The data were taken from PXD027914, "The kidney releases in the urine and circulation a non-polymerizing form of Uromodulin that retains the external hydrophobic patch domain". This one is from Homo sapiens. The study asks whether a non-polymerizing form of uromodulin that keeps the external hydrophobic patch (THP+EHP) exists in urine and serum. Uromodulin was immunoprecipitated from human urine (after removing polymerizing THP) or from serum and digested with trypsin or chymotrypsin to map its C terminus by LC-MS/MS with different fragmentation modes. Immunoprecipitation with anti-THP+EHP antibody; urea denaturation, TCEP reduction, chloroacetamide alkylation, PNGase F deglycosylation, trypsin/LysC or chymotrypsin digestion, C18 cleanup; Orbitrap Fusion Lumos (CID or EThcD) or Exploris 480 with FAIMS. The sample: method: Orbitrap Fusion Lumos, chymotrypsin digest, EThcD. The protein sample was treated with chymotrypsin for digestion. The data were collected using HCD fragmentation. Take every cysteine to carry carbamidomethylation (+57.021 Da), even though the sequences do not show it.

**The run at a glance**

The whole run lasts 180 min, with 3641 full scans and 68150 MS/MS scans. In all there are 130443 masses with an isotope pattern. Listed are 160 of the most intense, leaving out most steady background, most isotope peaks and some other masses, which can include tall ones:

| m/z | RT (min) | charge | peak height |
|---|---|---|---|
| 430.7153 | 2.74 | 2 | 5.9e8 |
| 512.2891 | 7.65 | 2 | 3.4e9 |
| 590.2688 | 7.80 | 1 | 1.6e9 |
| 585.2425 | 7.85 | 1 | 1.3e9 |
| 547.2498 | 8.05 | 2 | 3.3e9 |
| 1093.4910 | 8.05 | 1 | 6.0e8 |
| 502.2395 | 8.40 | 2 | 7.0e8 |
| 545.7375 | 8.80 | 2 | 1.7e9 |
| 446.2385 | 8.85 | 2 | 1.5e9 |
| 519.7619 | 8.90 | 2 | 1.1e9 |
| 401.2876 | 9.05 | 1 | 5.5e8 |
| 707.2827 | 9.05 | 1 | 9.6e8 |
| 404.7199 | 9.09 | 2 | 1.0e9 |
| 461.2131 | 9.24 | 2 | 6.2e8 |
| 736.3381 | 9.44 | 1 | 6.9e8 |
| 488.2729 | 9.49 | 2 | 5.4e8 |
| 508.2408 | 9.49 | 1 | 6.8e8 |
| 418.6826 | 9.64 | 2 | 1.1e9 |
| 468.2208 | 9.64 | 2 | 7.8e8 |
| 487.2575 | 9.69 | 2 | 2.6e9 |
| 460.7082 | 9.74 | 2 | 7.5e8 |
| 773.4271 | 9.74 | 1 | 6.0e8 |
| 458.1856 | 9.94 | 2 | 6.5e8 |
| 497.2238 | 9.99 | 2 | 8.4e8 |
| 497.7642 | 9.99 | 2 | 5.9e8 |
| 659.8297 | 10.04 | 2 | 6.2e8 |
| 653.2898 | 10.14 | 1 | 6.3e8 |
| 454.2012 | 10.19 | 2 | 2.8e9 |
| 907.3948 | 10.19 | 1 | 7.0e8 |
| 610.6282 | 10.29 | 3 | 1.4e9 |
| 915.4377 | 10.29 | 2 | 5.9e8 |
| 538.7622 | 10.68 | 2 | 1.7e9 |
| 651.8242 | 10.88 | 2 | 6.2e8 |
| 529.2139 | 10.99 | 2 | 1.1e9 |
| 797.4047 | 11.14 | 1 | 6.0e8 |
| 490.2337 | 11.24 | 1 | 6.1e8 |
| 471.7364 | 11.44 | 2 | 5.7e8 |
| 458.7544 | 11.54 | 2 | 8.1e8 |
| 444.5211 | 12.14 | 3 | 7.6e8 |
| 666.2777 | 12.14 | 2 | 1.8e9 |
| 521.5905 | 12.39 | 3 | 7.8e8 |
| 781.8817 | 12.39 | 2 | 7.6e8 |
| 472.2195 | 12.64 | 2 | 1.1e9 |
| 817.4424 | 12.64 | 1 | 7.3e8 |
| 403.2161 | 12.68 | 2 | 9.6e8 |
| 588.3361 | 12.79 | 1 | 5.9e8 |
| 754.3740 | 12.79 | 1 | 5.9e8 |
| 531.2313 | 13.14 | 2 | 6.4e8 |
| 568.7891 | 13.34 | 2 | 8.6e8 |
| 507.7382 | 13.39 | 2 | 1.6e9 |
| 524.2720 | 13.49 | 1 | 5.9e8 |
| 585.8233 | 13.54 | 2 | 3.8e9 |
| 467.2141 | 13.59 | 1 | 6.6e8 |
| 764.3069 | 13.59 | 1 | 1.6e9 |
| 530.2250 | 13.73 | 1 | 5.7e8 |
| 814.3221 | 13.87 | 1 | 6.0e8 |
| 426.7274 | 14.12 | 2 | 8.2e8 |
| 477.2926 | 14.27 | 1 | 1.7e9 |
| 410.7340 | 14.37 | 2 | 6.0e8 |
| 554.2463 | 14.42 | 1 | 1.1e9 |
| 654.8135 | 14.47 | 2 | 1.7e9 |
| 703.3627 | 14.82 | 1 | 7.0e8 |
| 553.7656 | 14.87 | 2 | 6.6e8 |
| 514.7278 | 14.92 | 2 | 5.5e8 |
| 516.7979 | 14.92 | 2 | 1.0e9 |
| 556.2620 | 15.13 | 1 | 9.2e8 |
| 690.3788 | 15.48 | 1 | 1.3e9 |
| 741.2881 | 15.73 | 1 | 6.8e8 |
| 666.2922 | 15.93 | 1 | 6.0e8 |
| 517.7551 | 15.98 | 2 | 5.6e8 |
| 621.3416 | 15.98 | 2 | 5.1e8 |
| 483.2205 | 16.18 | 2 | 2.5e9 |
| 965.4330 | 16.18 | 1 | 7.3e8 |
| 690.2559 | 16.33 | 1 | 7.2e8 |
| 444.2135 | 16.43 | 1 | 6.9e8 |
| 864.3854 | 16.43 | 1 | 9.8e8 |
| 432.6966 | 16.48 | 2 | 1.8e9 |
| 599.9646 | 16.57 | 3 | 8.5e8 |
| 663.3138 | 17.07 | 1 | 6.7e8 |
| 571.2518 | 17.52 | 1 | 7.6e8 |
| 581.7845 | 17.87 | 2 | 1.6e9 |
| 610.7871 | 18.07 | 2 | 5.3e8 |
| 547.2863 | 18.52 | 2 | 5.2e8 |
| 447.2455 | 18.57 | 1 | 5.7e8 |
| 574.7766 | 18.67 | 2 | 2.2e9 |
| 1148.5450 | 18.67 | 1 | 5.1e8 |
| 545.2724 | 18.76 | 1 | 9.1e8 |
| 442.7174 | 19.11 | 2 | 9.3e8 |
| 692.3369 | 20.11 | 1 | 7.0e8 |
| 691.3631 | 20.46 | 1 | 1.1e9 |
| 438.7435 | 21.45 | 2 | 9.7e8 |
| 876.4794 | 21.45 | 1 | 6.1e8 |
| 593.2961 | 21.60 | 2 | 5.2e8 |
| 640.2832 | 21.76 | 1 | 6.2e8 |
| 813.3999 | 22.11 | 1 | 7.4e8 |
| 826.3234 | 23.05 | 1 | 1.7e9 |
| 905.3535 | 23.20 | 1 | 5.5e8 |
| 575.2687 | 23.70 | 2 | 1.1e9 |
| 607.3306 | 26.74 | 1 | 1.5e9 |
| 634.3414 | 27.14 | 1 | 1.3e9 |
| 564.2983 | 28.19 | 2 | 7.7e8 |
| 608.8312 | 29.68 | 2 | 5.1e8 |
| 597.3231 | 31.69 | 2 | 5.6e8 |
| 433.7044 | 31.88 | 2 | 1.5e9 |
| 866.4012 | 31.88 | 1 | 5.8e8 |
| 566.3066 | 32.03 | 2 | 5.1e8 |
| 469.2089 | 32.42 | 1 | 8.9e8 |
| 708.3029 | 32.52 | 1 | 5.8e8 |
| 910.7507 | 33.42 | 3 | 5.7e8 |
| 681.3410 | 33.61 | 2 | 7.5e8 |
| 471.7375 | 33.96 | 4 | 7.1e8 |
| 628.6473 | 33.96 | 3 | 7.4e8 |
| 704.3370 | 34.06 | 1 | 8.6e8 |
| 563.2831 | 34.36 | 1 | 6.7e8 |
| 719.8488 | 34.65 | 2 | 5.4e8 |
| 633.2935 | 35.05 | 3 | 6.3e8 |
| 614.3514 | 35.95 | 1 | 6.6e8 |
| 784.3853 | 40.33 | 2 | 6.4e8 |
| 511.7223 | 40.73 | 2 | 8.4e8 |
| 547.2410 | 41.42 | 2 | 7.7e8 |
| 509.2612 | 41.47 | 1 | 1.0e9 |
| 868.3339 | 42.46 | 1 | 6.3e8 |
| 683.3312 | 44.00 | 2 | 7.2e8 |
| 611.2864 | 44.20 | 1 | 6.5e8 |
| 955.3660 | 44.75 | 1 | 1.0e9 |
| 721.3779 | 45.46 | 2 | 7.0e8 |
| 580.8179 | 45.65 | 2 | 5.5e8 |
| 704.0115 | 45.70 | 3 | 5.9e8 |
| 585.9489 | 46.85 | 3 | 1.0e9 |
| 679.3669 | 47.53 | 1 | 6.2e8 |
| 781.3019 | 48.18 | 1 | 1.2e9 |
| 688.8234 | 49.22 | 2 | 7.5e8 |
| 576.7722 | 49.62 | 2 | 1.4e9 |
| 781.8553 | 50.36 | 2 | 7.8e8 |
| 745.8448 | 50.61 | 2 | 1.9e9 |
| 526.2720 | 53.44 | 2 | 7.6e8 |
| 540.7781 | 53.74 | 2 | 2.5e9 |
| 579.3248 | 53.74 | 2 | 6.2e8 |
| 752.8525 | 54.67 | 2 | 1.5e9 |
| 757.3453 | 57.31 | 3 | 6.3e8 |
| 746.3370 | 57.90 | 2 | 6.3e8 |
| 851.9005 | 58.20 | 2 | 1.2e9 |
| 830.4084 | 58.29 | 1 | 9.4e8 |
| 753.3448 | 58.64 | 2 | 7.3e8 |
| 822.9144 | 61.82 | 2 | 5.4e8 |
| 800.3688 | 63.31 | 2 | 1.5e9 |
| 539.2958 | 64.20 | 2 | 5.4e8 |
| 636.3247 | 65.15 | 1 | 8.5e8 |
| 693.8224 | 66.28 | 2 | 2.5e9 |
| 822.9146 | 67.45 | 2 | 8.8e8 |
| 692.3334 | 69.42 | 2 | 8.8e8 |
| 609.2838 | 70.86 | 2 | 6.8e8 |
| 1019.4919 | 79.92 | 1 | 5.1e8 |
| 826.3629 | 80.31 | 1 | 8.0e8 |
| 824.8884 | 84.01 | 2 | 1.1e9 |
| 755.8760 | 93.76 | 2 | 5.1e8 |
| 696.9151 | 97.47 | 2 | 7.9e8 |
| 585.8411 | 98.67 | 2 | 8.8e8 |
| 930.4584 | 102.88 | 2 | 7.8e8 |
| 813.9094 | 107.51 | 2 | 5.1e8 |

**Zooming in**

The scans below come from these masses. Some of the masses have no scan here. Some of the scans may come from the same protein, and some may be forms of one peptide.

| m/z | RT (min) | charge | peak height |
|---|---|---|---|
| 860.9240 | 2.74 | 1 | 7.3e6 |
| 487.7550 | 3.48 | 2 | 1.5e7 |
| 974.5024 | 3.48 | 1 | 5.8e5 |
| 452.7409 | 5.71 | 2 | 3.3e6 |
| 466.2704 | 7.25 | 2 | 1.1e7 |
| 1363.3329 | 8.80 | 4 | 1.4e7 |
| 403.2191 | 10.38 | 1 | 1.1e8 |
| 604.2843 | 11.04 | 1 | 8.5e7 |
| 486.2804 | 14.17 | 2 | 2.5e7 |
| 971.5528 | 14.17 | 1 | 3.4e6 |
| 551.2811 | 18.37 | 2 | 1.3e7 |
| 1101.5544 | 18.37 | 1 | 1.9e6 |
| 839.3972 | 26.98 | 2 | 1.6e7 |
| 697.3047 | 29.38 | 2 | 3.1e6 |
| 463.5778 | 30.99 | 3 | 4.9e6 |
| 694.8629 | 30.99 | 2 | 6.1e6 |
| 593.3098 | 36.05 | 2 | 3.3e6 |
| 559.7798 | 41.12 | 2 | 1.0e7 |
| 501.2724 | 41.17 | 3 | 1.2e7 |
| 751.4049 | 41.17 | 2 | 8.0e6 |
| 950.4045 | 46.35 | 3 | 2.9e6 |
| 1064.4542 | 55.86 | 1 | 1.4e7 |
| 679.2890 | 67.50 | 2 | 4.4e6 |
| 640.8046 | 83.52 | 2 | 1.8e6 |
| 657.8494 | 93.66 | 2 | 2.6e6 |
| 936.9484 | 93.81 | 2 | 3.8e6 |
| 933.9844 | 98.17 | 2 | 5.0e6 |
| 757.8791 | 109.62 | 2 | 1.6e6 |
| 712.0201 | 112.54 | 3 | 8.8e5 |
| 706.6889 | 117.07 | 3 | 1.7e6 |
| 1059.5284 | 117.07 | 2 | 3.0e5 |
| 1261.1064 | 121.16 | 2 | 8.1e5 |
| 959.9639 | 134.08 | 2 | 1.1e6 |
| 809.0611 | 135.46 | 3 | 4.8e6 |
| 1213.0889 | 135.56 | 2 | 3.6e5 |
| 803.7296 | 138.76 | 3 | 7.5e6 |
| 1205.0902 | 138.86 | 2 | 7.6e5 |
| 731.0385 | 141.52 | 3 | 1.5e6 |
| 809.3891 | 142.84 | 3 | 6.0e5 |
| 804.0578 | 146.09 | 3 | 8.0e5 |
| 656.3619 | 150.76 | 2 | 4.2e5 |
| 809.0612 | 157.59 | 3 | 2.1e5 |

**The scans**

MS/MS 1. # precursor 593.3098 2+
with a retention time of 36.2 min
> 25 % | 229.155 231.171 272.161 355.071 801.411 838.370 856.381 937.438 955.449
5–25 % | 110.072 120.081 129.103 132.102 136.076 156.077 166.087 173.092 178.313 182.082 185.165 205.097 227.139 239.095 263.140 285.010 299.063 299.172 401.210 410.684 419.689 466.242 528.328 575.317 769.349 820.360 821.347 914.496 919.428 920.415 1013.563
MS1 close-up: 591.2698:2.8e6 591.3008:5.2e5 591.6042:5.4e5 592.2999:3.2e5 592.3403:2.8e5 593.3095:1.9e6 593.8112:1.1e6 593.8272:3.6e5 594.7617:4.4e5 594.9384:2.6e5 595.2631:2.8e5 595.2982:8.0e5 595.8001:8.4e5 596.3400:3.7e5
Peaks accounted for:
110.072: Imm-H
132.102: y1
231.171: y2
419.689: b8-H2O++
466.242: b4
769.349: b7
838.370: b8-H2O
856.381: b8
937.438: b9-H2O
955.449: b9
Best candidate: QSHISDTSVVL (prob. 85%)

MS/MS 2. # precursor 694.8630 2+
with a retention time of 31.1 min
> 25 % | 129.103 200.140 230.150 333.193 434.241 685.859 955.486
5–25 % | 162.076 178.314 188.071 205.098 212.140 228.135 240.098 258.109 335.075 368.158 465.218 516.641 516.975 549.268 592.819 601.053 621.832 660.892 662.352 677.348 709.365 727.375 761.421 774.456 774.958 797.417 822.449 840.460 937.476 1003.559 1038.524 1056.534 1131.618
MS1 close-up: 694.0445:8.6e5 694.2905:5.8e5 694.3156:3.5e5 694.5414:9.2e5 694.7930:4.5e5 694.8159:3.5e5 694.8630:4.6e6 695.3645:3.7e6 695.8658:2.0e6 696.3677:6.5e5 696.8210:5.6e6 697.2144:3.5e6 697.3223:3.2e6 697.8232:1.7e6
Peaks accounted for:
205.098: y1
212.140: internal-TK-H2O
230.150: internal-TK
240.098: b2-H2O
258.109: b2
333.193: y2
368.158: b3-H2O
434.241: y3
549.268: y4
592.819: b10++
621.832: y10-NH3++
662.352: y5
685.859: prec-H2O++
709.365: b6-H2O
727.375: b6
761.421: y6
822.449: b7-H2O
840.460: b7
937.476: b8-H2O
955.486: b8
1003.559: y8
1038.524: b9-H2O
1056.534: b9
1131.618: y9
Best candidate: EQQNKVLDTKW (prob. 99%)

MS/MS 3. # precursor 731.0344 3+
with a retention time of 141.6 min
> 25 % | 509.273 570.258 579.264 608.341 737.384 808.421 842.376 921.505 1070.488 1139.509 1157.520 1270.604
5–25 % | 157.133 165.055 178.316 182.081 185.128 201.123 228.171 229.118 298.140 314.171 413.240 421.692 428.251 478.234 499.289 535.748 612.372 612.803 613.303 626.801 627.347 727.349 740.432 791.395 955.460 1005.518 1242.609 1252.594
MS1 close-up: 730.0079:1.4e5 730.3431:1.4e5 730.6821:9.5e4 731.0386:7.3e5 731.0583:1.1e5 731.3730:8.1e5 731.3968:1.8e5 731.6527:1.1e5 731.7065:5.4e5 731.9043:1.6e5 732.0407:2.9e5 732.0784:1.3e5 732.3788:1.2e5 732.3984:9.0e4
Peaks accounted for:
157.133: internal-IA-CO
182.081: y1
185.128: internal-IA
201.123: internal-SI
228.171: internal-VK
229.118: internal-LD
314.171: internal-IAE
413.240: internal-IAEV
421.692: b7++
428.251: internal-AEVK
478.234: b8++
509.273: y4
535.748: b9++
570.258: b10-H2O++
579.264: b10++
608.341: y5
626.801: b11-H2O++
727.349: b6
737.384: y6
791.395: y7-NH3
808.421: y7
842.376: b7
921.505: y8
955.460: b8
1005.518: b18++
1070.488: b9
1139.509: b10-H2O
1157.520: b10
1242.609: a11
1252.594: b11-H2O
1270.604: b11
Best candidate: DNNRNLDLDSIIAEVKAQY (prob. 90%)

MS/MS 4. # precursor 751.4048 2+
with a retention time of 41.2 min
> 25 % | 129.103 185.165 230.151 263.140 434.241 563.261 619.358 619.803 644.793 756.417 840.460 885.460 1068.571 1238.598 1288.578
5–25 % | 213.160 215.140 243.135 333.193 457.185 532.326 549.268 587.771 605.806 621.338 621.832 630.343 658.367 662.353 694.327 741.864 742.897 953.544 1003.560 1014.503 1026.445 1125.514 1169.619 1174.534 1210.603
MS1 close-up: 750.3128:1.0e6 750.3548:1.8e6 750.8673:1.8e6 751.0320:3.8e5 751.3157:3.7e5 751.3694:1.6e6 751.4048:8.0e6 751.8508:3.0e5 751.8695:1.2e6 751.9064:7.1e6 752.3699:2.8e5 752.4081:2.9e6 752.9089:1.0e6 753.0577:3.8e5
Relative to scan 2, this peptide measures about 113.08 Da heavier. The peaks in common include scan 2's y2, y3, y4, y5 and y8. Moved by the same mass: that scan's b6 to 840.460 (b7 here), b7 to 953.544 (b8 here), b8 to 1068.571 (b9 here), b9 to 1169.619 (b10 here).
Peaks accounted for:
215.140: a2
243.135: b2
333.193: y2
434.241: y3
549.268: y4
621.338: y10-H2O++
621.832: y10-NH3++
630.343: y10++
662.353: y5
742.897: prec-NH3++
840.460: b7
953.544: b8
1003.560: y8
1068.571: b9
1169.619: b10
Best candidate: LEQQNKVLDTKW (prob. 99%)
Looks chimeric with: LVNCEEHSRIPF/2 at m/z 750.87, with b2 213.160, y2 263.140, y4 532.326, y5 619.358, y6 756.417, y7 885.460, y8 1014.503, b9 1125.514, y9 1174.534, b10 1238.598, y10 1288.578

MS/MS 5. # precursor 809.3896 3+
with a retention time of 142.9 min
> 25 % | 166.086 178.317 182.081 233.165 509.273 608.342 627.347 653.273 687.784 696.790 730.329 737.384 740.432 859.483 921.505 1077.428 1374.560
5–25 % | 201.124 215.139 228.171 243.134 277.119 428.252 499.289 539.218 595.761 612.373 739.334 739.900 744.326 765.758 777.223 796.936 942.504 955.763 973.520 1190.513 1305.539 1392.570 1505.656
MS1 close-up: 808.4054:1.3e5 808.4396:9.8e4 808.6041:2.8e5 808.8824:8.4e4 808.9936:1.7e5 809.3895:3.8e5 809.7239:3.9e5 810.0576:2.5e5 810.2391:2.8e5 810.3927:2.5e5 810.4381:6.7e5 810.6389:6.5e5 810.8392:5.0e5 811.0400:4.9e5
Peaks accounted for:
182.081: y1
201.124: internal-SI
228.171: internal-VK
428.252: internal-AEVK
509.273: y4
539.218: b9++
595.761: b10++
608.342: y5
653.273: b11++
687.784: b12-H2O++
696.790: b12++
737.384: y6
744.326: b13-H2O++
921.505: y8
1077.428: b9
1190.513: b10
1305.539: b11
1374.560: b12-H2O
1392.570: b12
1505.656: b13
Best candidate: SM[Oxidation]DNN[Deamidated]RNLDLDSIIAEVKAQY (prob. 35%); SM[Oxidation]DN[Deamidated]NRNLDLDSIIAEVKAQY (prob. 25%); SM[Oxidation]DNNRN[Deamidated]LDLDSIIAEVKAQY (prob. 25%)

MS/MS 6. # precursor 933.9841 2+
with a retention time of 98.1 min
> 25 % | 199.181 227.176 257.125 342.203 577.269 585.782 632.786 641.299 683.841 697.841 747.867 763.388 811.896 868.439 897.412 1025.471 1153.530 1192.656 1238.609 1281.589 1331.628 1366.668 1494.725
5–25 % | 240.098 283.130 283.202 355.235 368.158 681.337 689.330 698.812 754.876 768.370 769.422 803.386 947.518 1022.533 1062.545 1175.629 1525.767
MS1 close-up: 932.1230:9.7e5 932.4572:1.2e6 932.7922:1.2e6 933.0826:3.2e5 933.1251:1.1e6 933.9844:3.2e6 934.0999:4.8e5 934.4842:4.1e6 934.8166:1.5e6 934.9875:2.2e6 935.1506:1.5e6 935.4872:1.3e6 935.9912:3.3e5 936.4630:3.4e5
Peaks accounted for:
199.181: a2
227.176: b2
257.125: internal-QQ
342.203: b3
355.235: y3-H2O
681.337: internal-PPKDGW
683.841: b12++
747.867: b13++
754.876: y13-NH3++
763.388: y13++
803.386: b14-NH3++
811.896: b14++
868.439: b15++
1022.533: b9
1238.609: b11
1366.668: b12
1494.725: b13
1525.767: y13
Best candidate: LLDPPKDGWSEQQQIL (prob. 99%)

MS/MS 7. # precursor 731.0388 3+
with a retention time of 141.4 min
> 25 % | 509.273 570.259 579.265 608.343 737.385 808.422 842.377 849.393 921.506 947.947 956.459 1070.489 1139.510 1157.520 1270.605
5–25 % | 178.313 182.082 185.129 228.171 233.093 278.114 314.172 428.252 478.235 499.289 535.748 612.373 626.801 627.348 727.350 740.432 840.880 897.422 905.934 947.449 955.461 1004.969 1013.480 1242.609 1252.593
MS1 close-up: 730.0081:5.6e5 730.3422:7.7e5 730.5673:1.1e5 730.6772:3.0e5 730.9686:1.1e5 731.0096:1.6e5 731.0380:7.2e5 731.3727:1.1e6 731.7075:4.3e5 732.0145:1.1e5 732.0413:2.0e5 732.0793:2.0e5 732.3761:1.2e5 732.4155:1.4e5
The same precursor as scan 3 and at about the same time. Shared peaks include that scan's b10++, b11, y1, y4, y5, y6, y7 and y8.
Peaks accounted for:
182.082: y1
185.129: internal-IA
228.171: internal-VK
314.172: internal-IAE
428.252: internal-AEVK
478.235: b8++
509.273: y4
535.748: b9++
570.259: b10-H2O++
579.265: b10++
608.343: y5
626.801: b11-H2O++
727.350: b6
737.385: y6
808.422: y7
842.377: b7
921.506: y8
955.461: b8
1070.489: b9
1139.510: b10-H2O
1157.520: b10
1242.609: a11
1252.593: b11-H2O
1270.605: b11
Best candidate: DNNRNLDLDSIIAEVKAQY (prob. 99%)

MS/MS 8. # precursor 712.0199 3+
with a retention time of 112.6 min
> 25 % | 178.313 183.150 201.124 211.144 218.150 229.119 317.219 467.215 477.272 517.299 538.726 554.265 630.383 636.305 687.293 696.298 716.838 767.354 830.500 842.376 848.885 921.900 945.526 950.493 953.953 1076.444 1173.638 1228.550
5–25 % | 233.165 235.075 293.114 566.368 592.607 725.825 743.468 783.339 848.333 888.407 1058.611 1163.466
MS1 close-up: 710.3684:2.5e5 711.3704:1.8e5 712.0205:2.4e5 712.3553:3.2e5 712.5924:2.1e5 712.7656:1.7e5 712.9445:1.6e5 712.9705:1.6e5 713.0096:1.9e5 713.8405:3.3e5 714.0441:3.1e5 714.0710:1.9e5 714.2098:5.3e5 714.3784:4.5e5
Peaks accounted for:
201.124: y2-NH3
218.150: y2
229.119: internal-LD
235.075: b2
317.219: y3
517.299: y5
538.726: b9++
630.383: y6
687.293: b12-H2O++
696.298: b12++
743.468: y7
830.500: y8
848.333: b7
945.526: y9
950.493: y17++
1058.611: y10
1076.444: b9
1173.638: y11
Best candidate: SM[Oxidation]DNNRNLDLDSIIAEVKA (prob. 99%)

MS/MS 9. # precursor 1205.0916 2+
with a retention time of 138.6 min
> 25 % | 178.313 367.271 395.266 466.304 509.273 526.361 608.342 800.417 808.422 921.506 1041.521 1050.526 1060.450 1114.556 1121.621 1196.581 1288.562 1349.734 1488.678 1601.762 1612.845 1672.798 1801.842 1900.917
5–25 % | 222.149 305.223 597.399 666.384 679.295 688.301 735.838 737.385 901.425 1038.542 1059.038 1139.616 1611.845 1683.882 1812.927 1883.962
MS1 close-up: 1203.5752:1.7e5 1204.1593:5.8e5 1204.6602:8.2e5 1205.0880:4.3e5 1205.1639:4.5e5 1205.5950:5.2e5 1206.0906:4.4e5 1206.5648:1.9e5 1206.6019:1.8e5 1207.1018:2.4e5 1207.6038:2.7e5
Against scan 7, this peptide measures about 218.07 Da heavier. Recurring here: that scan's y4, y5, y6, y7 and y8. Moved by the same mass, divided by the ion's charge: scan 7's b7 to 1060.450 (b9 here), b9 to 1288.562 (b11 here), b10++ to 688.301 (b12++ here), b11 to 1488.678 (b13 here).
Peaks accounted for:
509.273: y4
608.342: y5
679.295: b12-H2O++
688.301: b12++
735.838: b13-H2O++
737.385: y6
808.422: y7
901.425: b16++
921.506: y8
1038.542: y18++
1041.521: b19-H2O++
1050.526: b19++
1060.450: b9
1114.556: b20++
1121.621: y10
1196.581: prec-NH3++
1288.562: b11
1349.734: y12
1488.678: b13
1601.762: b14
1672.798: b15
1801.842: b16
1900.917: b17
Best candidate: SMDNNRNLDLDSIIAEVKAQY (prob. 99%)

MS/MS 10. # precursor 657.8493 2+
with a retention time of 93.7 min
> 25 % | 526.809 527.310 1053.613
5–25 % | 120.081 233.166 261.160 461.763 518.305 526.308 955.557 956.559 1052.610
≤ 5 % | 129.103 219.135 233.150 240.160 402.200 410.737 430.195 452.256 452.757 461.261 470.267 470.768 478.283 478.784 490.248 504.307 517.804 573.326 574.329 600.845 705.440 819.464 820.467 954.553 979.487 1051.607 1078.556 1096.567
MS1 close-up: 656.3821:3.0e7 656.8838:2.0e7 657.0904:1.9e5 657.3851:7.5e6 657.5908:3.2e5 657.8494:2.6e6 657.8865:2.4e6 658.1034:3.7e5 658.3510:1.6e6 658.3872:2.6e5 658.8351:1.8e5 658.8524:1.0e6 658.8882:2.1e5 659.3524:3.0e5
Peaks accounted for:
219.135: y2
402.200: a5
430.195: b5
979.487: b11-H2O
1078.556: b12-H2O
1096.567: b12
Best candidate: SGEGVGPVNISVVT (prob. 55%)

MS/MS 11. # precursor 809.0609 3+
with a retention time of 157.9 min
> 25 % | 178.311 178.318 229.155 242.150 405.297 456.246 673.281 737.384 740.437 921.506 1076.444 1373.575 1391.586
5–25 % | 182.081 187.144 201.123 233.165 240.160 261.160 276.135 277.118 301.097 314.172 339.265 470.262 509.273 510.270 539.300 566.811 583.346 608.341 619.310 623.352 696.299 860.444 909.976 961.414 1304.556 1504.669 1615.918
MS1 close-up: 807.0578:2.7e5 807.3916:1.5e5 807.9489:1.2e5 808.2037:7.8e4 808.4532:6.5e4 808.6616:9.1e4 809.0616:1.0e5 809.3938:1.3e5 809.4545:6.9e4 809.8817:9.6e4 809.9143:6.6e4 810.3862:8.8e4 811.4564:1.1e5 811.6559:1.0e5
Relative to scan 9, the neutral mass is about 15.99 Da heavier. Shared peaks include that scan's y4, y5, y6 and y8. Moved by the same mass, divided by the ion's charge: scan 9's b9 to 1076.444, b11 to 1304.556, b12++ to 696.299, b13 to 1504.669.
Peaks accounted for:
182.081: y1
314.172: internal-IAE
456.246: internal-NLDL
509.273: y4
608.341: y5
696.299: b12++
737.384: y6
921.506: y8
961.414: b8
1076.444: b9
1304.556: b11
1373.575: b12-H2O
1391.586: b12
1504.669: b13
Best candidate: SM[Oxidation]DNNRNLDLDSIIAEVKAQY (prob. 90%)

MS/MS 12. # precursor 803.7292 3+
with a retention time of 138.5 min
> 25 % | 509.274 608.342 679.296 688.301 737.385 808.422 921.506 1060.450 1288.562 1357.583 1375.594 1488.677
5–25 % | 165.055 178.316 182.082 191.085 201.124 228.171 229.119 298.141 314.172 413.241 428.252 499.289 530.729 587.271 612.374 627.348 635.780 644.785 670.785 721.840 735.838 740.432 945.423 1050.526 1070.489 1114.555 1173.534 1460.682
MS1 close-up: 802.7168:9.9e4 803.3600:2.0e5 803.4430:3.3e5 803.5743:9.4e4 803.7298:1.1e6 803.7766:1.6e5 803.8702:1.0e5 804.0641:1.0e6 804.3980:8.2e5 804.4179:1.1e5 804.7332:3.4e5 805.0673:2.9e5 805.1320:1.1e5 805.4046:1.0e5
The same neutral mass as scan 9, in a different charge state and at about the same time. Shared peaks include that scan's b13, b19++, b20++, y4, y5, y6, y7 and y8.
Peaks accounted for:
182.082: y1
191.085: a2
201.124: internal-SI
228.171: internal-VK
229.119: internal-LD
314.172: internal-IAE
413.241: internal-IAEV
428.252: internal-AEVK
509.274: y4
530.729: b9++
587.271: b10++
608.342: y5
635.780: b11-H2O++
644.785: b11++
679.296: b12-H2O++
688.301: b12++
735.838: b13-H2O++
737.385: y6
808.422: y7
921.506: y8
945.423: b8
1050.526: b19++
1060.450: b9
1114.555: b20++
1173.534: b10
1288.562: b11
1357.583: b12-H2O
1375.594: b12
1460.682: a13
1488.677: b13
Best candidate: SMDNNRNLDLDSIIAEVKAQY (prob. 99%)

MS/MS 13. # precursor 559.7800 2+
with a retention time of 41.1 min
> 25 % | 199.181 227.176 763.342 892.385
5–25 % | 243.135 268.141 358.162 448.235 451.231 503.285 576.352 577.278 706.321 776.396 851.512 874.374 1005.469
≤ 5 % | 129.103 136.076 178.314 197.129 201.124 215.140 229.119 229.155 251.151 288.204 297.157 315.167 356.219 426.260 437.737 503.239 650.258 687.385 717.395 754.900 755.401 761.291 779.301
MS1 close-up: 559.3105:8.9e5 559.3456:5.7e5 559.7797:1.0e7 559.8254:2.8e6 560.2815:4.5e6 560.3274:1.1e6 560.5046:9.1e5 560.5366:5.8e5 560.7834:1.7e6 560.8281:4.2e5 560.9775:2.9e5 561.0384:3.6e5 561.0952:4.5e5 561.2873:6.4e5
Peaks accounted for:
199.181: a2
215.140: internal-LE-CO
227.176: b2
243.135: internal-LE
288.204: y2
356.219: b3
448.235: y3
503.239: y8++
577.278: y4
706.321: y5
763.342: y6
874.374: y7-H2O
892.385: y7
1005.469: y8
Best candidate: LLEGEECRL (prob. 99%)

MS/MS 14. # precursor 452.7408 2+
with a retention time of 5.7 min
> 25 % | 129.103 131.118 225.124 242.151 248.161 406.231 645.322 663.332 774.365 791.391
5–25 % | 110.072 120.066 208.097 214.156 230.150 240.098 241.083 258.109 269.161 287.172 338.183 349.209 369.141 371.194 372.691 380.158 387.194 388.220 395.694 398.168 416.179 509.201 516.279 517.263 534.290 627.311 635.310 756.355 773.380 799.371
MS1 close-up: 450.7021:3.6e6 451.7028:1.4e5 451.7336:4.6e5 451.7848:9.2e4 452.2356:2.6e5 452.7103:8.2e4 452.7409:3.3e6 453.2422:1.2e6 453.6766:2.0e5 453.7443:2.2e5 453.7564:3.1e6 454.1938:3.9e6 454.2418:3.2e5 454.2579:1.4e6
Peaks accounted for:
120.066: y1
214.156: a2
225.124: b2-NH3
230.150: y2-H2O
240.098: internal-QE-H2O
242.151: b2
248.161: y2
258.109: internal-QE
269.161: internal-GTK-H2O
287.172: internal-GTK
349.209: y3
371.194: b3
387.194: y7-H2O++
388.220: y4-H2O
406.231: y4
416.179: internal-EQGT
516.279: y5-H2O
517.263: y5-NH3
534.290: y5
645.322: y6-H2O
663.332: y6
773.380: y7-H2O
774.365: y7-NH3
791.391: y7
Best candidate: LQEQGTKT (prob. 99%)

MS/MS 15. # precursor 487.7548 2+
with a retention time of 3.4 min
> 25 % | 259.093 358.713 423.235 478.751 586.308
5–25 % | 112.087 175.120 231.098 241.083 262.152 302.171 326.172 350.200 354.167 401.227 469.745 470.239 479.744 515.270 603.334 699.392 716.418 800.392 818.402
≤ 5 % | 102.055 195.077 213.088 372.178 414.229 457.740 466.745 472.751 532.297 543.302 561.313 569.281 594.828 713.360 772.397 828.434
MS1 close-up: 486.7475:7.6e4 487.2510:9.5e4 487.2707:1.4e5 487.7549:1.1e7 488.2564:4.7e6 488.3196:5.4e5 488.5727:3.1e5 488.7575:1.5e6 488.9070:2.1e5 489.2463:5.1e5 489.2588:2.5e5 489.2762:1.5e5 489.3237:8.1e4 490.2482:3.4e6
Peaks accounted for:
102.055: a1
112.087: Imm-R-NH3
175.120: y1
231.098: a2
241.083: b2-H2O
259.093: b2
262.152: y2
302.171: y5++
350.200: y6-NH3++
354.167: b3-H2O
358.713: y6++
372.178: b3
401.227: y3-NH3
414.229: y7-H2O++
423.235: y7++
478.751: prec-H2O++
515.270: y4-NH3
532.297: y4
586.308: y5-NH3
603.334: y5
699.392: y6-NH3
713.360: b6
716.418: y6
772.397: a7
800.392: b7
828.434: y7-NH3
Best candidate: EEIANRSR (prob. 99%)

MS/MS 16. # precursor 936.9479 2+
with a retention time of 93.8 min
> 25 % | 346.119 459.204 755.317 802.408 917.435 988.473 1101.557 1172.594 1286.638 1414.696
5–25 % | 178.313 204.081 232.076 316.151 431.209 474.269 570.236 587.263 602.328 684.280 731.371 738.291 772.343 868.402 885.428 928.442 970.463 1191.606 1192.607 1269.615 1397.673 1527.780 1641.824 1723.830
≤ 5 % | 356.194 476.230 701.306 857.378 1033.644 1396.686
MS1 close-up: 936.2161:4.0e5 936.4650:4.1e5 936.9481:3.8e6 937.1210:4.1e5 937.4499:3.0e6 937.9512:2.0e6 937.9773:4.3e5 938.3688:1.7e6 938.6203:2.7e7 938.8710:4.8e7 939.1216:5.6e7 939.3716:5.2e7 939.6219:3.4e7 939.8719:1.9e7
Peaks accounted for:
204.081: a2
232.076: b2
346.119: b3
356.194: internal-NLQ
431.209: a4
459.204: b4
474.269: y4
570.236: b5-NH3
587.263: b5
602.328: y5
684.280: b6-NH3
701.306: b6
731.371: y6
755.317: b7-NH3
772.343: b7
802.408: y7
868.402: b8-NH3
885.428: b8
917.435: y8
928.442: prec-NH3++
970.463: y9-H2O
988.473: y9
1101.557: y10
1172.594: y11
1269.615: y12-NH3
1286.638: y12
1396.686: y13-H2O
1397.673: y13-NH3
1414.696: y13
1527.780: y14
1641.824: y15
Best candidate: CANLQNAIADAEQRGEL (prob. 99%)

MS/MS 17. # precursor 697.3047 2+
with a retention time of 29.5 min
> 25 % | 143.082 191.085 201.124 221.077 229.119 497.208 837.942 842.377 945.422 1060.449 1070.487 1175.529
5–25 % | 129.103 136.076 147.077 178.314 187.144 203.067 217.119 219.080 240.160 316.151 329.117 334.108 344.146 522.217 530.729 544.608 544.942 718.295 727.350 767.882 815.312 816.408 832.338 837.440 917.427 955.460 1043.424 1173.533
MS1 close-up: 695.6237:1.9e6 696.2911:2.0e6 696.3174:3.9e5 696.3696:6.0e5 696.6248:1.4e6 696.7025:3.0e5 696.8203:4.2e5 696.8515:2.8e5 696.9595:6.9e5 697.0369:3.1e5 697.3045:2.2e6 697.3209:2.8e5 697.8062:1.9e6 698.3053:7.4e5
Relative to scan 12, the neutral mass is about 1015.57 Da lighter. Shared peaks include that scan's b8, b9, b9++ and b10.
Peaks accounted for:
191.085: a2
201.124: internal-LD-CO
203.067: y2-H2O
219.080: b2
221.077: y2
229.119: internal-LD
316.151: y3-H2O
334.108: b3
344.146: internal-DLD
522.217: b9-NH3++
530.729: b9++
718.295: b6
815.312: b7-NH3
832.338: b7
917.427: a8
945.422: b8
1043.424: b9-NH3
1060.449: b9
1173.533: b10
1175.529: y10
Best candidate: SMDNNRNLDLDS (prob. 99%)

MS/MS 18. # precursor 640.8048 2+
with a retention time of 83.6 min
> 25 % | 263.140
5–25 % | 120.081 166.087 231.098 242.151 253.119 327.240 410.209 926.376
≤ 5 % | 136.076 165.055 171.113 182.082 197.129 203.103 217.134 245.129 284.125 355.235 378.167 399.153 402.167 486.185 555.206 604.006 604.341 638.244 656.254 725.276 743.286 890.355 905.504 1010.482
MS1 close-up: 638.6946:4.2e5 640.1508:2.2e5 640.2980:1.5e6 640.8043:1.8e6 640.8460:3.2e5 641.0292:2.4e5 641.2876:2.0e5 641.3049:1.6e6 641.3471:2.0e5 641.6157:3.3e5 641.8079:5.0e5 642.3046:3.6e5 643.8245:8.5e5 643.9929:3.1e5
Peaks accounted for:
120.081: Imm-F
166.087: y1
171.113: b2
242.151: b3
253.119: y2
284.125: internal-PGE
327.240: a4
355.235: b4
399.153: internal-PGED
486.185: internal-PGEDS
926.376: y9
1010.482: b11-H2O
Best candidate: LGALPGEDSSTSF (prob. 90%)

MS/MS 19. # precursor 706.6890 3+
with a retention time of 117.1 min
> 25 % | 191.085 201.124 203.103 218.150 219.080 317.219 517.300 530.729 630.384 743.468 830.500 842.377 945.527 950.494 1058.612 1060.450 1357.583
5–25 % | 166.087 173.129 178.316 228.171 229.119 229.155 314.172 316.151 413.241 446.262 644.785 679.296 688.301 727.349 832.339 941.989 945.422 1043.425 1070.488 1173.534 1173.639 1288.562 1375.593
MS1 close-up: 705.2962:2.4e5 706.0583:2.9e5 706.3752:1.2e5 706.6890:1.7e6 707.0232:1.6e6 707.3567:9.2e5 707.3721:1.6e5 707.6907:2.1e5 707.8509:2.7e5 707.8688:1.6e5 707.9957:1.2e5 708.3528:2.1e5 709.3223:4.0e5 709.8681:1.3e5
Against scan 8, this peptide measures about 15.99 Da lighter. Shared peaks include scan 8's y5, y6, y7, y8, y9, y10, y11 and y17++. Moved by the same mass, divided by the ion's charge: that scan's b2 to 219.080, b7 to 832.339, b9 to 1060.450, b9++ to 530.729, b12++ to 688.301.
Peaks accounted for:
191.085: a2
201.124: y2-NH3
218.150: y2
219.080: b2
228.171: internal-VK
229.119: internal-LD
314.172: internal-IAE
316.151: internal-LDS
317.219: y3
413.241: internal-IAEV
446.262: y4
517.300: y5
530.729: b9++
630.384: y6
644.785: b11++
679.296: b12-H2O++
688.301: b12++
743.468: y7
830.500: y8
832.339: b7
941.989: y17-NH3++
945.422: b8
945.527: y9
950.494: y17++
1043.425: b9-NH3
1058.612: y10
1060.450: b9
1173.534: b10
1173.639: y11
1288.562: b11
1357.583: b12-H2O
1375.593: b12
Best candidate: SMDNNRNLDLDSIIAEVKA (prob. 99%)

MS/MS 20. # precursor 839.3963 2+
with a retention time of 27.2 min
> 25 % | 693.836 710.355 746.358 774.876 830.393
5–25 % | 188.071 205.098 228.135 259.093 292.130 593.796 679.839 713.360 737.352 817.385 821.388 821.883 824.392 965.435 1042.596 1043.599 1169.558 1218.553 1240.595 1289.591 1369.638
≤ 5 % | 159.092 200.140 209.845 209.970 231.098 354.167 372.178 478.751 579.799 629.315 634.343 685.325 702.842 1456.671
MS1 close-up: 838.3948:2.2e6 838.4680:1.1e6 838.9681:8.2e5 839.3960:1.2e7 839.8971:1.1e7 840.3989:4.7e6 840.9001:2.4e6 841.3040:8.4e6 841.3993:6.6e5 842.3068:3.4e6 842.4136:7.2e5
Against scan 15, this peptide measures about 703.28 Da heavier. Recurring here: that scan's b2, b3 and b6. Shifted by that mass, divided by the ion's charge: scan 15's y2 to 965.435 (y8 here), y6++ to 710.355 (y12++ here), y7++ to 774.876 (y13++ here).
Peaks accounted for:
159.092: Imm-W
205.098: y1
231.098: a2
259.093: b2
292.130: y2
354.167: b3-H2O
372.178: b3
478.751: b8++
593.796: b10++
629.315: b11++
685.325: b12-NH3++
693.836: b12++
710.355: y12++
713.360: b6
737.352: b13++
774.876: y13++
830.393: prec-H2O++
965.435: y8
1169.558: b10-NH3
1218.553: y10-NH3
1240.595: b11-NH3
1289.591: y11-NH3
1369.638: b12-NH3
1456.671: b13-NH3
Best candidate: EEIANRSRTEAESW (prob. 99%)

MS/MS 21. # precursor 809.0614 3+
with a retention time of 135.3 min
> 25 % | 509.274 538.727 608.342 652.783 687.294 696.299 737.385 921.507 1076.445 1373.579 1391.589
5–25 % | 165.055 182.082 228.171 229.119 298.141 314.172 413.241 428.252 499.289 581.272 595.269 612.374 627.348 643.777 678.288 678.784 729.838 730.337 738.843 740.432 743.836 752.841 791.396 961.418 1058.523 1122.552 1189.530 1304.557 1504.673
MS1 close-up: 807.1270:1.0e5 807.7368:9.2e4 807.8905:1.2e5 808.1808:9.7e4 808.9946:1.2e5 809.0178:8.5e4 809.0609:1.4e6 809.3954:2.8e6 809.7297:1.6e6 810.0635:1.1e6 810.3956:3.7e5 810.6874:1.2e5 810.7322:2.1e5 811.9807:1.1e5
Same precursor as scan 11, but 23 min earlier. Shared peaks include that scan's b12, b12++, b13, y1, y4, y5, y6 and y8.
Peaks accounted for:
182.082: y1
228.171: internal-VK
229.119: internal-LD
314.172: internal-IAE
413.241: internal-IAEV
428.252: internal-AEVK
509.274: y4
538.727: b9++
595.269: b10++
608.342: y5
643.777: b11-H2O++
652.783: b11++
687.294: b12-H2O++
696.299: b12++
737.385: y6
743.836: b13-H2O++
752.841: b13++
791.396: y7-NH3
921.507: y8
961.418: b8
1058.523: b19++
1076.445: b9
1122.552: b20++
1189.530: b10
1304.557: b11
1373.579: b12-H2O
1391.589: b12
1504.673: b13
Best candidate: SM[Oxidation]DNNRNLDLDSIIAEVKAQY (prob. 99%)

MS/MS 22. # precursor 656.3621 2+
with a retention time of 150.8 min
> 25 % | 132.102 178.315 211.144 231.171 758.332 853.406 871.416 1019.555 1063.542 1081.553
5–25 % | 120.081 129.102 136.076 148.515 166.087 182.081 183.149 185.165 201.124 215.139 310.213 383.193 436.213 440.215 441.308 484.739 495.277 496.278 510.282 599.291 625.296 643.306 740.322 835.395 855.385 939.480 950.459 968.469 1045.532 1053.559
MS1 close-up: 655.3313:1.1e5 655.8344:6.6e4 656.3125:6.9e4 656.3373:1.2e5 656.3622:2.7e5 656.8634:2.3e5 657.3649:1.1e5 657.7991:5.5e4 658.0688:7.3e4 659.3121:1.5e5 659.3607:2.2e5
Peaks accounted for:
132.102: y1
183.149: internal-LP-CO
211.144: internal-LP
231.171: y2
310.213: internal-PLV
383.193: internal-PGLD
441.308: y4
496.278: internal-PGLDL
625.296: b8-H2O
643.306: b8
740.322: b9-H2O
758.332: b9
853.406: b10-H2O
871.416: b10
950.459: b11-H2O
968.469: b11
1053.559: a12
1063.542: b12-H2O
1081.553: b12
Best candidate: SSGSGPGLDLPLVL (prob. 90%)

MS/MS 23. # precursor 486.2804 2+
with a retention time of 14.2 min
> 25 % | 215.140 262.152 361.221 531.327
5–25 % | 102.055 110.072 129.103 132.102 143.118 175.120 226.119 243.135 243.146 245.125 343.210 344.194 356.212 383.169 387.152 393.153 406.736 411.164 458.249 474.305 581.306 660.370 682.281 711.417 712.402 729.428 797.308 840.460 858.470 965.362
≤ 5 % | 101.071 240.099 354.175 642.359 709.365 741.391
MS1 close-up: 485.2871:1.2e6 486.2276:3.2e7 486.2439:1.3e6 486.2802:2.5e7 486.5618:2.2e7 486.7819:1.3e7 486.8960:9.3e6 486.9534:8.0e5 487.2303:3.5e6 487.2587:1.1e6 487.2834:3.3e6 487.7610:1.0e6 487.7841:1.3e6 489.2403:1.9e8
Against scan 4, this peptide measures about 530.25 Da lighter. The peaks in common include that scan's b2 and b7. Moved by the same mass: scan 4's y5 to 132.102 (y1 here).
Peaks accounted for:
101.071: Imm-Q
102.055: Imm-E
132.102: y1
215.140: a2
243.135: b2
712.402: y6-NH3
729.428: y6
741.391: b6
840.460: b7
858.470: y7
Best candidate: LEQQNKVL (prob. 99%)

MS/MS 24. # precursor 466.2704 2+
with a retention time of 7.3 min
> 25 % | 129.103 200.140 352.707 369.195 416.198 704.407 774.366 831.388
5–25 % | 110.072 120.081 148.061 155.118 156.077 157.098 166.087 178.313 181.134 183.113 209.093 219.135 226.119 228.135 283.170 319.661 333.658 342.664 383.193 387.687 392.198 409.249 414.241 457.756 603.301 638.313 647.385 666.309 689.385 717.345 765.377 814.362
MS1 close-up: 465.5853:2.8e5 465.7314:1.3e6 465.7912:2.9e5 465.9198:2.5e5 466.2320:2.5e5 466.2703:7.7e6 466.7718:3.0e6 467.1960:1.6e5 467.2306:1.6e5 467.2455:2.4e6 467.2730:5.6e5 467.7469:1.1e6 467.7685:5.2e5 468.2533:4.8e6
Peaks accounted for:
200.140: a2
219.135: y2
228.135: b2
352.707: y7++
409.249: y8++
457.756: prec-NH3++
647.385: y6
704.407: y7
Best candidate: NLGGSKRIS (prob. 99%)

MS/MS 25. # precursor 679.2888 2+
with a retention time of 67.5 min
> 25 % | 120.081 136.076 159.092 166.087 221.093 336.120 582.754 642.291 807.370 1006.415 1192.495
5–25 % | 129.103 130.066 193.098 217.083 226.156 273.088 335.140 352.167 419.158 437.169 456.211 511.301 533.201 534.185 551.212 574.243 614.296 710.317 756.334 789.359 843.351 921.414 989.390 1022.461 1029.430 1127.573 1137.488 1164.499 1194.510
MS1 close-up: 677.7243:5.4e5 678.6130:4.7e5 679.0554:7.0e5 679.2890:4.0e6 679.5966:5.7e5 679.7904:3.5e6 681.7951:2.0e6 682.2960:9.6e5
Peaks accounted for:
120.081: Imm-F
136.076: Imm-Y
159.092: Imm-W
166.087: y1
193.098: a2
217.083: internal-DT
221.093: b2
226.156: internal-PK
336.120: b3
352.167: y2
419.158: b4-H2O
437.169: b4
456.211: internal-PKDD
533.201: b5-H2O
534.185: b5-NH3
551.212: b5
642.291: internal-PKDDW
710.317: y5
789.359: y6-H2O
807.370: y6
921.414: y7
989.390: b9-NH3
1006.415: b9
1022.461: y8
1137.488: y9
1164.499: a10
1192.495: b10
1194.510: y10
Best candidate: YGDTNPKDDWF (prob. 99%)

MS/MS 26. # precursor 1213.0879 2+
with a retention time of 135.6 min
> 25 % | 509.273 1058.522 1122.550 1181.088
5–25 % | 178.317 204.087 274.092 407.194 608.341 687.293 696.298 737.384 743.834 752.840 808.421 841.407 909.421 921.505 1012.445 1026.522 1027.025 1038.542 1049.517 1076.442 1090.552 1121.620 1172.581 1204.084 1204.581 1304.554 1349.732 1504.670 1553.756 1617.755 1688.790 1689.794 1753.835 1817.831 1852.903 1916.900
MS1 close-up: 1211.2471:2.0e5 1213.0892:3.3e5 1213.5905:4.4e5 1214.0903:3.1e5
The same neutral mass as scan 11, in a different charge state, but 22 min earlier. The peaks in common include scan 11's b9, b11, b12++, b13, y4, y5, y6 and y8.
Peaks accounted for:
509.273: y4
608.341: y5
687.293: b12-H2O++
696.298: b12++
737.384: y6
743.834: b13-H2O++
752.840: b13++
808.421: y7
909.421: b16++
921.505: y8
1012.445: b9-CH4SO
1038.542: y18++
1049.517: b19-H2O++
1058.522: b19++
1076.442: b9
1121.620: y10
1122.550: b20++
1181.088: prec-CH4SO++
1204.084: prec-H2O++
1204.581: prec-NH3++
1304.554: b11
1349.732: y12
1504.670: b13
1553.756: b14-CH4SO
1617.755: b14
1688.790: b15
1689.794: b15 M+1
1753.835: b16-CH4SO
1817.831: b16
1852.903: b17-CH4SO
1916.900: b17
Best candidate: SM[Oxidation]DNNRNLDLDSIIAEVKAQY (prob. 99%)

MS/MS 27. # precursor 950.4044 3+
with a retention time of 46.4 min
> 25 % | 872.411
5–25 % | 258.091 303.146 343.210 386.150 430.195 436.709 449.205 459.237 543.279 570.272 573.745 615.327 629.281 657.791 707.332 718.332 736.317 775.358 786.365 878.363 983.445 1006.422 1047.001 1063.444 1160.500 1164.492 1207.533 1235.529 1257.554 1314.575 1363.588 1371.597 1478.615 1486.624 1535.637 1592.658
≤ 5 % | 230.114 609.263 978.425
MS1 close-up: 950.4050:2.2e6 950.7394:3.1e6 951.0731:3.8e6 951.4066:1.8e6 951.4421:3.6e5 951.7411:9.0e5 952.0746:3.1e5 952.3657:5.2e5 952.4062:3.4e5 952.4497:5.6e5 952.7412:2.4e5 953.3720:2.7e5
Peaks accounted for:
230.114: internal-GTA
258.091: internal-PC
303.146: y2
343.210: b3
386.150: internal-PCQ
436.709: y8++
459.237: y4
570.272: internal-PCGVGV
573.745: b10-H2O++
609.263: b11-H2O++
615.327: y6
629.281: y11++
657.791: y12++
718.332: b6
775.358: y7
872.411: y8
878.363: b7
978.425: a8
983.445: y9-NH3
1006.422: b8
1063.444: b9
1160.500: y10
1164.492: b10
1207.533: a11
1235.529: b11
1257.554: y11
1314.575: y12
1363.588: b12
1371.597: y13
1478.615: b13
1486.624: y14
1535.637: b14
1592.658: b15
Best candidate: SVRCSQCQGTAQDGGPCQPCGVGVHF (prob. 99%)

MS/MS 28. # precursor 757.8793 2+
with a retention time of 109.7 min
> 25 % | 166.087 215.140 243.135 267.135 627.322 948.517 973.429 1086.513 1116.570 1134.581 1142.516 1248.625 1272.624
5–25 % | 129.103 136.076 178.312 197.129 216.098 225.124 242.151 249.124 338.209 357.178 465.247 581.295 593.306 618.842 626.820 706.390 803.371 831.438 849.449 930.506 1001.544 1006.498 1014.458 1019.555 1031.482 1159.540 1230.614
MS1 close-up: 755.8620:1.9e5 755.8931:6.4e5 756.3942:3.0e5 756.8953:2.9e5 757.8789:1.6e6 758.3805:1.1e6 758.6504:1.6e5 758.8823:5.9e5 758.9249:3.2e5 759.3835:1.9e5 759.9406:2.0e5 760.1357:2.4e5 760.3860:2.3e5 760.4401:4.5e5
Peaks accounted for:
166.087: y1
215.140: a2
216.098: internal-NT
225.124: b2-H2O
242.151: internal-LQ
243.135: b2
249.124: y2-H2O
267.135: y2
338.209: b3-H2O
357.178: internal-LQD
465.247: internal-DLHV
581.295: b5-H2O
803.371: y7
831.438: b7-H2O
849.449: b7
930.506: b8-H2O
948.517: b8
1001.544: b9-H2O
1014.458: y9-NH3
1019.555: b9
1031.482: y9
1116.570: b10-H2O
1134.581: b10
1142.516: y10-NH3
1159.540: y10
1230.614: b11-H2O
1248.625: b11
1272.624: y11
Best candidate: ELLQDLHVADNTF (prob. 99%)

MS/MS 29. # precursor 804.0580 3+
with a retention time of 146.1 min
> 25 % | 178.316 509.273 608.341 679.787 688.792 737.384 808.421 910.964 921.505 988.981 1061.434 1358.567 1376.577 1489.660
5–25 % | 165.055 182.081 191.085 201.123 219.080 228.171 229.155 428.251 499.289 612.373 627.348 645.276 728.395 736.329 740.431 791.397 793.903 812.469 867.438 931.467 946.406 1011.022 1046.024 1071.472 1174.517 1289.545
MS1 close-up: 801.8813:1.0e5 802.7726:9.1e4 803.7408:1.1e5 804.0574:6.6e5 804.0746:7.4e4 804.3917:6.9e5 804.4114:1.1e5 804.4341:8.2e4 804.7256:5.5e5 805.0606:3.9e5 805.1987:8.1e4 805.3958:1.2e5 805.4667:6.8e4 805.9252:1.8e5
Peaks accounted for:
182.081: y1
191.085: a2
201.123: internal-SI
219.080: b2
228.171: internal-VK
428.251: internal-AEVK
509.273: y4
608.341: y5
645.276: b11++
679.787: b12-H2O++
688.792: b12++
736.329: b13-H2O++
737.384: y6
791.397: y7-NH3
808.421: y7
921.505: y8
946.406: b8
1061.434: b9
1174.517: b10
1289.545: b11
1358.567: b12-H2O
1376.577: b12
1489.660: b13
Best candidate: SMDNN[Deamidated]RNLDLDSIIAEVKAQY (prob. 35%); SMDNNRN[Deamidated]LDLDSIIAEVKAQY (prob. 30%); SMDN[Deamidated]NRNLDLDSIIAEVKAQY (prob. 30%)

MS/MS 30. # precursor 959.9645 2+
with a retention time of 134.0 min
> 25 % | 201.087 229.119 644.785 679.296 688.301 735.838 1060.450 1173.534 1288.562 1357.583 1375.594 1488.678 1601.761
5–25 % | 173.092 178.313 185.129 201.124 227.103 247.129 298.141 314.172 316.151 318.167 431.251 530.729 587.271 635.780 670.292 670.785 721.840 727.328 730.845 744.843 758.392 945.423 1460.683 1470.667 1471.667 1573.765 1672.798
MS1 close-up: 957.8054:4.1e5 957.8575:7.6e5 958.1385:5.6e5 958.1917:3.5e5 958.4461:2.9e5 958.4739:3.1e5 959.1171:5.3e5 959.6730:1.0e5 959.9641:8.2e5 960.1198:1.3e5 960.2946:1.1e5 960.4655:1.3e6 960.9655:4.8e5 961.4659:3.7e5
Compared with scan 19, this peptide measures about 199.13 Da lighter. Recurring here: scan 19's b8, b9, b9++, b10, b11, b11++, b12 and b12++. Shifted by that mass: that scan's y4 to 247.129 (y2 here), y5 to 318.167 (y3 here), y6 to 431.251 (y4 here).
Peaks accounted for:
173.092: internal-AE-CO
185.129: internal-IA
201.087: internal-AE
201.124: internal-SI
229.119: y2-H2O
247.129: y2
298.141: internal-LDS-H2O
314.172: internal-IAE
316.151: internal-LDS
318.167: y3
431.251: y4
530.729: b9++
587.271: b10++
635.780: b11-H2O++
644.785: b11++
679.296: b12-H2O++
688.301: b12++
735.838: b13-H2O++
744.843: b13++
945.423: b8
1060.450: b9
1173.534: b10
1288.562: b11
1357.583: b12-H2O
1375.594: b12
1460.683: a13
1470.667: b13-H2O
1471.667: b13-H2O M+1
1488.678: b13
1573.765: a14
1601.761: b14
1672.798: b15
Best candidate: SMDNNRNLDLDSIIAEV (prob. 99%)

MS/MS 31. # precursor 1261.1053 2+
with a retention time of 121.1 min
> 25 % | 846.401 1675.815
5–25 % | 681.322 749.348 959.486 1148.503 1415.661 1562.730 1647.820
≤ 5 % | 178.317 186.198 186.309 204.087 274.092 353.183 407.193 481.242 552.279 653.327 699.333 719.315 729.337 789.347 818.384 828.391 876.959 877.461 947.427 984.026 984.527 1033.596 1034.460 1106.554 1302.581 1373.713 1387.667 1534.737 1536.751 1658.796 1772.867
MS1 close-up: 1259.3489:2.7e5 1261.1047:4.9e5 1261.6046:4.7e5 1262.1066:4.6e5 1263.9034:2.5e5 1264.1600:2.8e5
Peaks accounted for:
353.183: internal-PPGT
481.242: internal-PPGTQ
552.279: internal-PPGTQA
699.333: b13-H2O++
719.315: b6
749.348: y7
818.384: b7
828.391: y8-H2O
846.401: y8
947.427: b8
959.486: y9
1034.460: b9
1106.554: y10
1148.503: b10
1302.581: b12
1373.713: y13
1387.667: a13
1415.661: b13
1534.737: a14
1562.730: b14
1647.820: a15
1658.796: b15-NH3
1675.815: b15
1772.867: b16
Best candidate: SLRSCDVESNPGIFLPPGTQAEF (prob. 90%)

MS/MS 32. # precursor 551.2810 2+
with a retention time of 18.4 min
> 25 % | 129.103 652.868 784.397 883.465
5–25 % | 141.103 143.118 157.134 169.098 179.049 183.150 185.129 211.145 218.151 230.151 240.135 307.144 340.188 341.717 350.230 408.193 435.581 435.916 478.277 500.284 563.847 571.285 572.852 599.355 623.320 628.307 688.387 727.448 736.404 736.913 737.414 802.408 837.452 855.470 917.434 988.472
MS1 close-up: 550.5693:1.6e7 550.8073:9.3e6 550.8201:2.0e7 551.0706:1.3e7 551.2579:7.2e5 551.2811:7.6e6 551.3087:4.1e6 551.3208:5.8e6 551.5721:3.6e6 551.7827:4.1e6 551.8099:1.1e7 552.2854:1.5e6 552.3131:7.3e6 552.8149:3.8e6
Relative to scan 16, the neutral mass is about 771.33 Da lighter. The peaks in common include scan 16's y7, y8 and y9.
Peaks accounted for:
157.134: a2
185.129: b2
784.397: b7
802.408: y7
917.434: y8
988.472: y9
Best candidate: IADAEQRGEL (prob. 90%)

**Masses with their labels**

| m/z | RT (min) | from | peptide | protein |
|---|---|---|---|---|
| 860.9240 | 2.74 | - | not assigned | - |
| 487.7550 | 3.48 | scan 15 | EEIANRSR | KRT5 (or a close relative), a contaminant |
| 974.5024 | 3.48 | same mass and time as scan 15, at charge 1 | EEIANRSR | KRT5 (or a close relative), a contaminant |
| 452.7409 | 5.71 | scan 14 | LQEQGTKT | KRT5 (or a close relative), a contaminant |
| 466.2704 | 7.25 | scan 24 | NLGGSKRIS | KRT5 (or a close relative), a contaminant |
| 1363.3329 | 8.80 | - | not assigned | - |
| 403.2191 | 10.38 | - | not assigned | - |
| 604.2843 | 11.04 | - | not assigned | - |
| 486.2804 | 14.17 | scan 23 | LEQQNKVL | KRT5 (or a close relative), a contaminant |
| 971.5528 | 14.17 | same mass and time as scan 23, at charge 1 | LEQQNKVL | KRT5 (or a close relative), a contaminant |
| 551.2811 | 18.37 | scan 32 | IADAEQRGEL | KRT5 (or a close relative), a contaminant |
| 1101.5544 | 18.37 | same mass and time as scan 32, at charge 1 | IADAEQRGEL | KRT5 (or a close relative), a contaminant |
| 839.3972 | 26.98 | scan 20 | EEIANRSRTEAESW | KRT5 (or a close relative), a contaminant |
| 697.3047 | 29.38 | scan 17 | SMDNNRNLDLDS | KRT5 (or a close relative), a contaminant |
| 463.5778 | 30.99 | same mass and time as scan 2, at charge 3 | EQQNKVLDTKW | KRT5 (or a close relative), a contaminant |
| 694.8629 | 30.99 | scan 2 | EQQNKVLDTKW | KRT5 (or a close relative), a contaminant |
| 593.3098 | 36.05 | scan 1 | QSHISDTSVVL | - |
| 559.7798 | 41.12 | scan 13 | LLEGEECRL | KRT5 (or a close relative), a contaminant |
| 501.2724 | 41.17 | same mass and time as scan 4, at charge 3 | LEQQNKVLDTKW | KRT5 (or a close relative), a contaminant |
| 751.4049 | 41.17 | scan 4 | LEQQNKVLDTKW | KRT5 (or a close relative), a contaminant |
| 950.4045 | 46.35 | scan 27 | SVRCSQCQGTAQDGGPCQPCGVGVHF | EPHA1 |
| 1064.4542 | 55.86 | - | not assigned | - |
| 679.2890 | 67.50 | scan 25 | YGDTNPKDDWF | SHBG |
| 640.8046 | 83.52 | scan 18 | LGALPGEDSSTSF | SHBG |
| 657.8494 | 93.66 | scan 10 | SGEGVGPVNISVVT (uncertain) | KRT5 (or a close relative), a contaminant, if the peptide is right |
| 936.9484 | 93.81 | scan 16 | CANLQNAIADAEQRGEL | KRT5 (or a close relative), a contaminant |
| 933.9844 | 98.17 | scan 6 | LLDPPKDGWSEQQQIL | EPHA1 |
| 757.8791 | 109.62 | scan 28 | ELLQDLHVADNTF | GALNS |
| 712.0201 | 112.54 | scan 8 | SM[Oxidation]DNNRNLDLDSIIAEVKA | KRT5 (or a close relative), a contaminant |
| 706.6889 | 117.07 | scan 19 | SMDNNRNLDLDSIIAEVKA | KRT5 (or a close relative), a contaminant |
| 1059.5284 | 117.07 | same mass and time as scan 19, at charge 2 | SMDNNRNLDLDSIIAEVKA | KRT5 (or a close relative), a contaminant |
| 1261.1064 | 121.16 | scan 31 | SLRSCDVESNPGIFLPPGTQAEF | SHBG |
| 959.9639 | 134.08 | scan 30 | SMDNNRNLDLDSIIAEV | KRT5 (or a close relative), a contaminant |
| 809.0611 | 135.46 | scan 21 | SM[Oxidation]DNNRNLDLDSIIAEVKAQY | KRT5 (or a close relative), a contaminant |
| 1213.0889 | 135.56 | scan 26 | SM[Oxidation]DNNRNLDLDSIIAEVKAQY | KRT5 (or a close relative), a contaminant |
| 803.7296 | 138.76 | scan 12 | SMDNNRNLDLDSIIAEVKAQY | KRT5 (or a close relative), a contaminant |
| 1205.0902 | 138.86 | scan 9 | SMDNNRNLDLDSIIAEVKAQY | KRT5 (or a close relative), a contaminant |
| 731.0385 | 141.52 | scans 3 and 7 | DNNRNLDLDSIIAEVKAQY | KRT5 (or a close relative), a contaminant |
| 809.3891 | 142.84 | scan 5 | SM[Oxidation]DNN[Deamidated]RNLDLDSIIAEVKAQY (site uncertain) | KRT5 (or a close relative), a contaminant |
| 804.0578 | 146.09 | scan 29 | SMDNN[Deamidated]RNLDLDSIIAEVKAQY (site uncertain) | KRT5 (or a close relative), a contaminant |
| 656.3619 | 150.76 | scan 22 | SSGSGPGLDLPLVL | SHBG |
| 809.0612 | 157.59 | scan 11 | SM[Oxidation]DNNRNLDLDSIIAEVKAQY | KRT5 (or a close relative), a contaminant |

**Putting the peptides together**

- Scans 2, 3, 4, 5, 7, 8, 9, 11, 12, 13, 14, 15, 16, 17, 19, 20, 21, 23, 24, 26, 29, 30 and 32: 15 peptides of Keratin, type II cytoskeletal 5 (KRT5, P13647), a common contaminant. These scans cover residues 67-75, 189-200, 203-210, 326-360, 407-423 and 473-481 of its 590 residues. 11 of the peptides could also come from a close relative. Scan 10 may belong here too.
- Scans 6 and 27: 2 peptides of Ephrin type-A receptor 1 (EPHA1, P21709). These scans cover residues 43-58 and 367-392 of its 976 residues.
- Scans 18, 22, 25 and 31: 4 peptides of Sex hormone-binding globulin (SHBG, P04278). These scans cover residues 86-96, 213-235, 289-302 and 349-361 of its 402 residues.